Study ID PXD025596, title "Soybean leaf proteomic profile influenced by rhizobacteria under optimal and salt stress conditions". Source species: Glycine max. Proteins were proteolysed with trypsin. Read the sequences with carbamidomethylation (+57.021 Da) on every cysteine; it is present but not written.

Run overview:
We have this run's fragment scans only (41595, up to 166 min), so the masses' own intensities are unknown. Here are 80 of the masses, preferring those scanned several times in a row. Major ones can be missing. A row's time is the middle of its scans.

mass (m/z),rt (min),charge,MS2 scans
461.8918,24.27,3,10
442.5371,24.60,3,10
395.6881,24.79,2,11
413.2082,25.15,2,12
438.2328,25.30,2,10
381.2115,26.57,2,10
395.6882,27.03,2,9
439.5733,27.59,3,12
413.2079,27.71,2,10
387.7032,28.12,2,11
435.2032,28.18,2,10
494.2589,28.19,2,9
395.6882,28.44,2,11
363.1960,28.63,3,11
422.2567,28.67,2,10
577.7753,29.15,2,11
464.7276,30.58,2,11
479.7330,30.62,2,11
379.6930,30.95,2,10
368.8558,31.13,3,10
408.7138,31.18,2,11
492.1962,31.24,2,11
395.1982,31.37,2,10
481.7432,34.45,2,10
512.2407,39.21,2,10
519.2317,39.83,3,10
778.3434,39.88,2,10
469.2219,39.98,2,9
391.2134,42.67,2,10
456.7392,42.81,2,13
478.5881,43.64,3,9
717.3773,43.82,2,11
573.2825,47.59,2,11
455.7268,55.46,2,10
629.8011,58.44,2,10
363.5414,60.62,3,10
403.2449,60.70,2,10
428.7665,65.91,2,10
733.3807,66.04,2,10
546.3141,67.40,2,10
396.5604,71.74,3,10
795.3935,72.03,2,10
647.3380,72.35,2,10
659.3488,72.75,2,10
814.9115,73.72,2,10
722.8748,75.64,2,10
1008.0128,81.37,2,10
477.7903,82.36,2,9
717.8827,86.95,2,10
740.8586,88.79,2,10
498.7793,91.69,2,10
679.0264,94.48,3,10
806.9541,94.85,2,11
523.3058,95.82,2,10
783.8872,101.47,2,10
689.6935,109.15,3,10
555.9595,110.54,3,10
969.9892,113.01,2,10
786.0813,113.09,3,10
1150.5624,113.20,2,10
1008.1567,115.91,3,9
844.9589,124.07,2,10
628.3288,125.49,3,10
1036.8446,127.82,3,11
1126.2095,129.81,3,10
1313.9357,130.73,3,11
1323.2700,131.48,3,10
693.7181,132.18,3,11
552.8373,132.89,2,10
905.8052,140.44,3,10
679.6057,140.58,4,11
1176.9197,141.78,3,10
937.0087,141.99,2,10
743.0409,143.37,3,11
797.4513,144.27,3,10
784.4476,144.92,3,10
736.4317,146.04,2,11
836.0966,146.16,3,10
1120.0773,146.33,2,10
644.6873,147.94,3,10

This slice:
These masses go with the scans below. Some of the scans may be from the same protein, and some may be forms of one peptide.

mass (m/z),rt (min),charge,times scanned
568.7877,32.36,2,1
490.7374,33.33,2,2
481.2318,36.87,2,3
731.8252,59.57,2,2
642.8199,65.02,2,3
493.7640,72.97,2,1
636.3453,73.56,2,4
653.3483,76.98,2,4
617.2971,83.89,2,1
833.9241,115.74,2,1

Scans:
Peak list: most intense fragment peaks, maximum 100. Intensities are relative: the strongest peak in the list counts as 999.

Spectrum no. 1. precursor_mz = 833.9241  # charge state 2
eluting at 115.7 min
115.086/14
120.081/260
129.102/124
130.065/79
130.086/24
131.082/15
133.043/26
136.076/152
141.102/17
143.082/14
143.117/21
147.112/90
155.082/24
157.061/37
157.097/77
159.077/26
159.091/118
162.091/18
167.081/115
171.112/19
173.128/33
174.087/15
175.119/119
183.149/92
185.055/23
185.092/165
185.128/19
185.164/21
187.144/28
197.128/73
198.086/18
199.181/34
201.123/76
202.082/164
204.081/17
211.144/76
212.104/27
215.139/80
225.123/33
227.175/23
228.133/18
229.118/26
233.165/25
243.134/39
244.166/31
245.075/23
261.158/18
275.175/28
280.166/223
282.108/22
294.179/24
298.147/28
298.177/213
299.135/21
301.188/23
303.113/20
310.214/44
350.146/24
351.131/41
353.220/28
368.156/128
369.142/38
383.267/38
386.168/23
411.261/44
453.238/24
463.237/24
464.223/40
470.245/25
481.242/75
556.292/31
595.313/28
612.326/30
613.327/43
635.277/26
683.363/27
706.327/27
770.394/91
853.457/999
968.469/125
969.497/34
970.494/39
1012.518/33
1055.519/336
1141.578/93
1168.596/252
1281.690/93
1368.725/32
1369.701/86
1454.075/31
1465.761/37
Fragment matches: [(175.119, "y1 +R"), (556.292, "y4 +SFF"), (853.457, "y7 +PSL"), (968.469, "y8 +D"), (1055.519, "y9 +S"), (1168.596, "y10 +L"), (1281.690, "y11 +L"), (1368.725, "y12 +S"), (1465.761, "y13 +P"), (202.082, "b2 +SN"), (299.135, "b3 +P"), (386.168, "b4 +S"), (612.326, "b6 +LL"), (185.055, "b2-NH3"), (282.108, "b3-NH3"), (368.156, "b4-H2O"), (369.142, "b4-NH3"), (481.242, "b5-H2O"), (595.313, "b6-NH3"), (174.087, "a2"), (157.097, "internal PS-CO"), (167.081, "internal PS-H2O"), (173.128, "internal SL-CO"), (185.092, "internal PS"), (199.181, "internal LL-CO"), (201.123, "internal SL"), (212.104, "internal NP"), (227.175, "internal LL"), (280.166, "internal PSL-H2O"), (298.177, "internal PSL"), (411.261, "internal PSLL"), (120.081, "immonium F")]
Interpretation: SNPSLLSDPSLSFFR
How sure: 0.99
From: STI1 domain-containing protein (LOC100816488, I1K0G0)

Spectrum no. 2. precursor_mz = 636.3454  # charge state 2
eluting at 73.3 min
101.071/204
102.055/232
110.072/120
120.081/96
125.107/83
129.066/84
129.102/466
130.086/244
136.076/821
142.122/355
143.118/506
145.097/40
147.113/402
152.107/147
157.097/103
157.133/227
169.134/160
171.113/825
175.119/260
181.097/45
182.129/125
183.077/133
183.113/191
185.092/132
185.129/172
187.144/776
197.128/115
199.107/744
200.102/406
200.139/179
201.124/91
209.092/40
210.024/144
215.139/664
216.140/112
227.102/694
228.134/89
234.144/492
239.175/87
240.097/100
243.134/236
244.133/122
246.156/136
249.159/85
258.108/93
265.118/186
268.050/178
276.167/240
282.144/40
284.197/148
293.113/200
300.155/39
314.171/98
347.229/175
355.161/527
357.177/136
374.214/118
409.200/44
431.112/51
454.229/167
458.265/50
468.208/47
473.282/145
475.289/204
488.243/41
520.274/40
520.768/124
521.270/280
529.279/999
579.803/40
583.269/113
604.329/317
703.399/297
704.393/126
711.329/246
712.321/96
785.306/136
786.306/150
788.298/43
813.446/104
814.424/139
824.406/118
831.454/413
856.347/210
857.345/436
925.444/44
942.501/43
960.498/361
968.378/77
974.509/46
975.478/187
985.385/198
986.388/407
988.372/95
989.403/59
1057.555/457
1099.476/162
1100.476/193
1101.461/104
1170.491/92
Fragment matches: [(147.113, "y1 +K"), (234.144, "y2 +S"), (347.229, "y3 +I"), (475.289, "y4 +Q"), (604.329, "y5 +E"), (703.399, "y6 +V"), (831.454, "y7 +Q"), (960.498, "y8 +E"), (1057.555, "y9 +P"), (529.279, "y9++"), (579.803, "y10++ +T"), (215.139, "b2 +LT"), (129.102, "y1-H2O"), (130.086, "y1-NH3"), (458.265, "y4-NH3"), (813.446, "y7-H2O"), (814.424, "y7-NH3"), (520.274, "y9-H2O++"), (520.768, "y9-NH3++"), (197.128, "b2-H2O"), (187.144, "a2"), (284.197, "a3"), (355.161, "internal PEQ"), (357.177, "internal EQV"), (454.229, "internal PEQV"), (583.269, "internal PEQVE"), (711.329, "internal PEQVEQ"), (101.071, "immonium Q"), (102.055, "immonium E"), (216.140, "b2 iso1")]
Interpretation: LTPEQVEQISK
How sure: 0.99
From: Inhibitor I9 domain-containing protein (LOC100777195, I1JFL5)

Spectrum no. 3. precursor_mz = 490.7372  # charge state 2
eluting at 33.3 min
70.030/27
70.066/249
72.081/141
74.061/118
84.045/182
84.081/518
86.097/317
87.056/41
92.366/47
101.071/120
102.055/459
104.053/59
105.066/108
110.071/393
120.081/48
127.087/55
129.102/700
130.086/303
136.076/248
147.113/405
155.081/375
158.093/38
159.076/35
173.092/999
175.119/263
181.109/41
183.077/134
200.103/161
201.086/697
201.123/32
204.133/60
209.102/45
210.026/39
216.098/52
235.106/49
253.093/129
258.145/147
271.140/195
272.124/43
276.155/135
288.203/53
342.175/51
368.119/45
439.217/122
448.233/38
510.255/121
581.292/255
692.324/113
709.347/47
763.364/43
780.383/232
Fragment matches: [(147.113, "y1 +K"), (276.155, "y2 +E"), (439.217, "y3 +Y"), (510.255, "y4 +A"), (581.292, "y5 +A"), (709.347, "y6 +Q"), (780.383, "y7 +A"), (201.086, "b2 +AE"), (272.124, "b3 +A"), (129.102, "y1-H2O"), (130.086, "y1-NH3"), (258.145, "y2-H2O"), (692.324, "y6-NH3"), (763.364, "y7-NH3"), (183.077, "b2-H2O"), (173.092, "a2"), (200.103, "internal AQ"), (235.106, "internal AY"), (271.140, "internal AQA"), (342.175, "internal AQAA"), (84.045, "immonium E-H2O"), (84.081, "immonium K-NH3"), (101.071, "immonium Q"), (102.055, "immonium E"), (136.076, "immonium Y")]
Interpretation: AEAQAAYEK
How sure: 0.99
From: STI1 domain-containing protein (LOC100816488, I1K0G0)

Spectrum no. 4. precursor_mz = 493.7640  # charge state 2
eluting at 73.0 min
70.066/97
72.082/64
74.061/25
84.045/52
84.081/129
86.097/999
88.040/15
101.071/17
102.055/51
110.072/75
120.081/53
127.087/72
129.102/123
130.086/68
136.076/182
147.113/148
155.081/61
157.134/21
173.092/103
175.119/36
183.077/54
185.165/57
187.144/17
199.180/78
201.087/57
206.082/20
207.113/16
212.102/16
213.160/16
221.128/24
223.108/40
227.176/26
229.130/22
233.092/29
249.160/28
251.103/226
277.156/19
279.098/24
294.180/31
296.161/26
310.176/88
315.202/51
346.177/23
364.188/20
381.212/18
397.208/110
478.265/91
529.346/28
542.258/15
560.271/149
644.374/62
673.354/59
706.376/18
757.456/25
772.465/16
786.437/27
Fragment matches: [(147.113, "y1 +K"), (310.176, "y2 +Y"), (397.208, "y3 +S"), (560.271, "y4 +Y"), (673.354, "y5 +L"), (786.437, "y6 +L"), (201.087, "b2 +EA"), (129.102, "y1-H2O"), (130.086, "y1-NH3"), (542.258, "y4-H2O"), (183.077, "b2-H2O"), (296.161, "b3-H2O"), (102.055, "a1"), (173.092, "a2"), (199.180, "internal LL-CO"), (223.108, "internal YS-CO"), (227.176, "internal LL"), (233.092, "internal YS-H2O"), (249.160, "internal LY-CO"), (251.103, "internal YS"), (277.156, "internal LY"), (346.177, "internal LYS-H2O"), (364.188, "internal LYS"), (84.045, "immonium E-H2O"), (84.081, "immonium K-NH3"), (86.097, "immonium L/I"), (136.076, "immonium Y")]
Interpretation: EALLYSYK
How sure: 0.99
From: Inhibitor I9 domain-containing protein (LOC100777195, I1JFL5)

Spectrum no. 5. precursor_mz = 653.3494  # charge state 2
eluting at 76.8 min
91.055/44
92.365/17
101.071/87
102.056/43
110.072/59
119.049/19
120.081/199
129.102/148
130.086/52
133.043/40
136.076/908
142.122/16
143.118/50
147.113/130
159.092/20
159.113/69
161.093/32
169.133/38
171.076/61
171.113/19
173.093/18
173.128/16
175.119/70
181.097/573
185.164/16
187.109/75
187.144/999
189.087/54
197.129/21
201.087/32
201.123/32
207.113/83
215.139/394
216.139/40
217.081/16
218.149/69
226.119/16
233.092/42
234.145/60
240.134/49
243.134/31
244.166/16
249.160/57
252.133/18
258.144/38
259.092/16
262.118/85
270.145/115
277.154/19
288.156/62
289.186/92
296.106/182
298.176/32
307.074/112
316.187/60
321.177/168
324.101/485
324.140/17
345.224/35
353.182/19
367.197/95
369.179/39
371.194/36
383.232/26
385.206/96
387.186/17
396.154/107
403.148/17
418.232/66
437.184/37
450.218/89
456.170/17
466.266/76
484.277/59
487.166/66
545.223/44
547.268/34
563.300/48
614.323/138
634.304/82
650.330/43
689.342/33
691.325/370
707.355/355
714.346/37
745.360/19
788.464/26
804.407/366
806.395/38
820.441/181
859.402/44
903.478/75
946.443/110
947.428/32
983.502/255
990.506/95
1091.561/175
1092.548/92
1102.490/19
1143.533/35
Fragment matches: [(147.113, "y1 +K"), (218.149, "y2 +A"), (289.186, "y3 +A"), (418.232, "y4 +E"), (547.268, "y5 +E"), (634.304, "y6 +S"), (691.325, "y7 +G"), (804.407, "y8 +L"), (903.478, "y9 +V"), (990.506, "y10 +S"), (1091.561, "y11 +T"), (215.139, "b2 +TL"), (316.187, "b3 +T"), (129.102, "y1-H2O"), (130.086, "y1-NH3"), (201.123, "y2-NH3"), (197.129, "b2-H2O"), (298.176, "b3-H2O"), (385.206, "b4-H2O"), (484.277, "b5-H2O"), (187.144, "a2"), (240.134, "internal LGS-H2O"), (258.144, "internal LGS"), (270.145, "internal TSV-H2O"), (288.156, "internal TSV"), (387.186, "internal LGSE"), (403.148, "internal GSEE"), (102.056, "immonium E")]
Interpretation: TLTSVLGSEEAAK
How sure: 0.99
From: Inhibitor I9 domain-containing protein (LOC100777195, I1JFL5)

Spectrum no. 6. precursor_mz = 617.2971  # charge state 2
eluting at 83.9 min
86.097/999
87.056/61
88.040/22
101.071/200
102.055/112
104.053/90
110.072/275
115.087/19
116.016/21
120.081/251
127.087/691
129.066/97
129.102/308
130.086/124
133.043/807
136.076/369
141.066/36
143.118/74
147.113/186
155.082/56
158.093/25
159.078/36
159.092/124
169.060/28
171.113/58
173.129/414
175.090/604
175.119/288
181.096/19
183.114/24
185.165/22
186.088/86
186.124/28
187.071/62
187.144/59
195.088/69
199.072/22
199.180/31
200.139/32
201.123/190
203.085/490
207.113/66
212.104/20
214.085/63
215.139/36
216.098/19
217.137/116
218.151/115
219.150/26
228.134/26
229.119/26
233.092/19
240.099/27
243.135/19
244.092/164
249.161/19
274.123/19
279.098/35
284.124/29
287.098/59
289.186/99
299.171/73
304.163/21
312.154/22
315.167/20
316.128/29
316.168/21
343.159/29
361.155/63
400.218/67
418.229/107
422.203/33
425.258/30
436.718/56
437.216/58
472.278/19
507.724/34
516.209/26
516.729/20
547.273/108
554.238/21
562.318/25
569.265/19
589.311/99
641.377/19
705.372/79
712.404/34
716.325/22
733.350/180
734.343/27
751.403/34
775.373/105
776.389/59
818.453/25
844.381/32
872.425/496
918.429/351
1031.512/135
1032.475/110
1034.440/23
Fragment matches: [(147.113, "y1 +K"), (218.151, "y2 +A"), (289.186, "y3 +A"), (418.229, "y4 +E"), (547.273, "y5 +E"), (733.350, "y6 +W"), (918.429, "y8 +GQ"), (1031.512, "y9 +L"), (203.085, "b2 +AM"), (316.168, "b3 +L"), (129.102, "y1-H2O"), (130.086, "y1-NH3"), (200.139, "y2-H2O"), (201.123, "y2-NH3"), (400.218, "y4-H2O"), (716.325, "y6-NH3"), (844.381, "y7-NH3"), (422.203, "y7-H2O++"), (175.090, "a2"), (299.171, "internal LGQ"), (516.209, "internal WEEA"), (86.097, "immonium L/I"), (101.071, "immonium Q"), (102.055, "immonium E"), (104.053, "immonium M"), (159.092, "immonium W")]
Interpretation: AMLGQWEEAAK
How sure: 0.90
From: STI1 domain-containing protein (LOC100816488, I1K0G0)

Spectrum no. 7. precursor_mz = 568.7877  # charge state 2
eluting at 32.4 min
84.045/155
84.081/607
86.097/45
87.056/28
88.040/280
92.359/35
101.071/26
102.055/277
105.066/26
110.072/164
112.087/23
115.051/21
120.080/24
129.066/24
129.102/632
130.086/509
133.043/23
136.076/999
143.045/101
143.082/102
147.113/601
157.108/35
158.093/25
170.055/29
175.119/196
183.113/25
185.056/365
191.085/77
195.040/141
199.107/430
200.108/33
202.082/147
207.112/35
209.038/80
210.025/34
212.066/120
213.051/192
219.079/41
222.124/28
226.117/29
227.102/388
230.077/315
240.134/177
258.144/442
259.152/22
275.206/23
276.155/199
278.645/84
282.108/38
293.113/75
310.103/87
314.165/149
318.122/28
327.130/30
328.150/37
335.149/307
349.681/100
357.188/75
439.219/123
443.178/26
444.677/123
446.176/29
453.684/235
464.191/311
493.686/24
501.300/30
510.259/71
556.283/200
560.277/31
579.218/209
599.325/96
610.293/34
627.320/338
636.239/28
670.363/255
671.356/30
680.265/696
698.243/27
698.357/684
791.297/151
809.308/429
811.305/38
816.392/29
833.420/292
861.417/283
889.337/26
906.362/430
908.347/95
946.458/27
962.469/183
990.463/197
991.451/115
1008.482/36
Against scan 3, the neutral mass is about 156.10 Da heavier. Recurring here: scan 3's y1, y2, y3 and y4. Shifted by that mass: scan 3's b2 to 357.188 (b3 here).
Fragment matches: [(147.113, "y1 +K"), (276.155, "y2 +E"), (439.219, "y3 +Y"), (510.259, "y4 +A"), (357.188, "b3 +RAE"), (556.283, "b5 +AQ"), (278.645, "b5++"), (627.320, "b6 +A"), (314.165, "b6++"), (698.357, "b7 +A"), (349.681, "b7++"), (861.417, "b8 +Y"), (990.463, "b9 +E"), (129.102, "y1-H2O"), (130.086, "y1-NH3"), (258.144, "y2-H2O"), (610.293, "b6-NH3"), (599.325, "a6"), (670.363, "a7"), (833.420, "a8"), (962.469, "a9"), (560.277, "parent-NH3++"), (84.045, "immonium E-H2O"), (84.081, "immonium K-NH3"), (101.071, "immonium Q"), (102.055, "immonium E"), (112.087, "immonium R-NH3"), (136.076, "immonium Y")]
Interpretation: RAEAQAAYEK
How sure: 0.99
From: STI1 domain-containing protein (LOC100816488, I1K0G0)
Probably co-isolated: DNPETDECR/2 at m/z 568.22, with y1 175.119, b2 230.077, b3 327.130, y2 335.149, y3 464.191, y4 579.218, y5 680.265, y6 809.308, y7 906.362

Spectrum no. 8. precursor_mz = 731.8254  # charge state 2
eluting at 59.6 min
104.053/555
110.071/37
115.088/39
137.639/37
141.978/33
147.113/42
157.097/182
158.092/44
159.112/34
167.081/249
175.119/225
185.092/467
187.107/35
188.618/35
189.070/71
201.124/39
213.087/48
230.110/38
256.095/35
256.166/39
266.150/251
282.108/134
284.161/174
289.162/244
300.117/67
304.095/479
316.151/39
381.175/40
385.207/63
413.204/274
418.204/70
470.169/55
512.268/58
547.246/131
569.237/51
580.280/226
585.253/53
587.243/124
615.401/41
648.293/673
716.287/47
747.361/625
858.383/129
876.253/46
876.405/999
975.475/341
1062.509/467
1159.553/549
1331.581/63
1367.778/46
Fragment matches: [(175.119, "y1 +R"), (289.162, "y2 +N"), (418.204, "y3 +E"), (547.246, "y4 +E"), (648.293, "y5 +T"), (747.361, "y6 +V"), (876.405, "y7 +E"), (975.475, "y8 +V"), (1062.509, "y9 +S"), (1159.553, "y10 +P"), (580.280, "y10++"), (189.070, "b2 +MG"), (304.095, "b3 +D"), (587.243, "b6 +PSV"), (716.287, "b7 +E"), (158.092, "y1-NH3"), (858.383, "y7-H2O"), (470.169, "b5-H2O"), (569.237, "b6-H2O"), (157.097, "internal PS-CO"), (159.112, "internal SV-CO"), (167.081, "internal PS-H2O"), (185.092, "internal PS"), (187.107, "internal SV"), (201.124, "internal VT"), (213.087, "internal DP"), (266.150, "internal PSV-H2O"), (282.108, "internal DPS-H2O"), (284.161, "internal PSV"), (300.117, "internal DPS"), (316.151, "internal SVE"), (413.204, "internal PSVE"), (512.268, "internal PSVEV"), (104.053, "immonium M")]
Interpretation: MGDPSVEVTEENR
How sure: 0.99
From: STI1 domain-containing protein (LOC100816488, I1K0G0)

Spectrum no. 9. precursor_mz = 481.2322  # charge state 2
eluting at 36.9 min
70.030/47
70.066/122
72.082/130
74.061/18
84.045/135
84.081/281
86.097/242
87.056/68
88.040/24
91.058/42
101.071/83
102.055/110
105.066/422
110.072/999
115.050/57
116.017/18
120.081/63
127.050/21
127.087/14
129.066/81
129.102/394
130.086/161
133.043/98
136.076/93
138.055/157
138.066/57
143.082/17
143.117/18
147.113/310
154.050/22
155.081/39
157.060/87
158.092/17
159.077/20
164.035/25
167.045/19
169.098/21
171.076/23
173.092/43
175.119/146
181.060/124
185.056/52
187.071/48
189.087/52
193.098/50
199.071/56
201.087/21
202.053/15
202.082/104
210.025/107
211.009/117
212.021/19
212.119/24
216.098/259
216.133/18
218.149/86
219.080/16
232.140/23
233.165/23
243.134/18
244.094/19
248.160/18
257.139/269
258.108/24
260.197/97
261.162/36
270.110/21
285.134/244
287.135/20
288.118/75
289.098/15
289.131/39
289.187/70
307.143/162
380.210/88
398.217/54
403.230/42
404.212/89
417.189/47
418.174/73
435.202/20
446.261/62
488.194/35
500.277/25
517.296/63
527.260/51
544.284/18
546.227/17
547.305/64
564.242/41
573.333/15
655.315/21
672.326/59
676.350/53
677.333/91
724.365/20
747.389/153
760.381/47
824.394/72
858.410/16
Fragment matches: [(147.113, "y1 +K"), (307.143, "y2 +C"), (435.202, "y3 +Q"), (564.242, "y4 +E"), (677.333, "y5 +I"), (824.394, "y6 +F"), (285.134, "b2 +HF"), (398.217, "b3 +I"), (527.260, "b4 +E"), (655.315, "b5 +Q"), (129.102, "y1-H2O"), (130.086, "y1-NH3"), (289.131, "y2-H2O"), (417.189, "y3-H2O"), (418.174, "y3-NH3"), (546.227, "y4-H2O"), (380.210, "b3-H2O"), (257.139, "a2"), (84.045, "immonium E-H2O"), (84.081, "immonium K-NH3"), (86.097, "immonium L/I"), (101.071, "immonium Q"), (102.055, "immonium E"), (110.072, "immonium H"), (120.081, "immonium F"), (133.043, "immonium C(cam)")]
Interpretation: HFIEQCK
How sure: 0.99
From: STI1 domain-containing protein (LOC100816488, I1K0G0)
Probably co-isolated: SQAETGEIK/2 at m/z 481.74, with b2 216.098, y2 260.197, b3 287.135, y4 446.261, y5 547.305, y6 676.350, y7 747.389

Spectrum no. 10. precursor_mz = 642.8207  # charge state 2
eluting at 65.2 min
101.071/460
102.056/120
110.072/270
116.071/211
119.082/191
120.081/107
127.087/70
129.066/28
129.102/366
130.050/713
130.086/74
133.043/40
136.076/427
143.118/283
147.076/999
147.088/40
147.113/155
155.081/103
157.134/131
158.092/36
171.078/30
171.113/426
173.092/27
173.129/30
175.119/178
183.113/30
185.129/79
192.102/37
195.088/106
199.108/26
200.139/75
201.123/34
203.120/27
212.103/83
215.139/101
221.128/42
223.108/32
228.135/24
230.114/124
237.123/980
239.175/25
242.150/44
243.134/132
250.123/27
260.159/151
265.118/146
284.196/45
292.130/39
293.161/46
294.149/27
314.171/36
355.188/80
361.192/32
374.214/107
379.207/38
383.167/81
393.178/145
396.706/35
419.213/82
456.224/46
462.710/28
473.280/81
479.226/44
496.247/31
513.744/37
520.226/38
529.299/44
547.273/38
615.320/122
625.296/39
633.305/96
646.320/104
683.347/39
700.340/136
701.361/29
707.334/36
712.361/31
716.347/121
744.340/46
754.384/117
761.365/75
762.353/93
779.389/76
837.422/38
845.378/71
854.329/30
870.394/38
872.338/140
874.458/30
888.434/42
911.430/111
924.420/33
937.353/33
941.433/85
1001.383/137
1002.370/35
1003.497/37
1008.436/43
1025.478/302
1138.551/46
Fragment matches: [(147.076, "y1 +Q"), (260.159, "y2 +L"), (779.389, "y7"), (265.118, "b2 +TY"), (393.178, "b3 +Q"), (700.340, "b6 +LHG"), (911.430, "b8 +PN"), (456.224, "b8++"), (1025.478, "b9 +N"), (1138.551, "b10 +L"), (129.066, "y1-H2O"), (130.050, "y1-NH3"), (242.150, "y2-H2O"), (243.134, "y2-NH3"), (625.296, "y6-NH3"), (762.353, "y7-NH3"), (1003.497, "y9-NH3"), (1008.436, "b9-NH3"), (237.123, "a2"), (127.087, "internal GP-CO"), (155.081, "internal GP"), (195.088, "internal HG"), (200.139, "internal NL-CO"), (212.103, "internal PN"), (228.135, "internal NL"), (292.130, "internal YQ"), (379.207, "internal QLH"), (383.167, "internal GPNN"), (101.071, "immonium Q"), (110.072, "immonium H"), (136.076, "immonium Y")]
Interpretation: TYQLHGPNNLQ
How sure: 0.99
From: Inhibitor I9 domain-containing protein (LOC100777195, I1JFL5)

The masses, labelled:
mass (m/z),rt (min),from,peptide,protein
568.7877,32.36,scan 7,RAEAQAAYEK,STI1 domain-containing protein (I1K0G0)
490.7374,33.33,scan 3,AEAQAAYEK,STI1 domain-containing protein (I1K0G0)
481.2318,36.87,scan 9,HFIEQCK,STI1 domain-containing protein (I1K0G0)
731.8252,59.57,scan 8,MGDPSVEVTEENR,STI1 domain-containing protein (I1K0G0)
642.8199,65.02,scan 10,TYQLHGPNNLQ,Inhibitor I9 domain-containing protein (I1JFL5)
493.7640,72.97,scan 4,EALLYSYK,Inhibitor I9 domain-containing protein (I1JFL5)
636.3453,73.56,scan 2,LTPEQVEQISK,Inhibitor I9 domain-containing protein (I1JFL5)
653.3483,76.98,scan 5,TLTSVLGSEEAAK,Inhibitor I9 domain-containing protein (I1JFL5)
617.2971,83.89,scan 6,AMLGQWEEAAK,STI1 domain-containing protein (I1K0G0)
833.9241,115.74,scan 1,SNPSLLSDPSLSFFR,STI1 domain-containing protein (I1K0G0)

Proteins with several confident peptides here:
- Scans 1, 3, 6, 7, 8 and 9: 6 peptides of STI1 domain-containing protein (LOC100816488, I1K0G0). These scans cover residues 11-32, 100-112, 194-204 and 259-268 of its 400 residues.
- Scans 2, 4, 5 and 10: 4 peptides of Inhibitor I9 domain-containing protein (LOC100777195, I1JFL5). These scans cover residues 74-94, 104-114 and 126-136 of its 136 residues.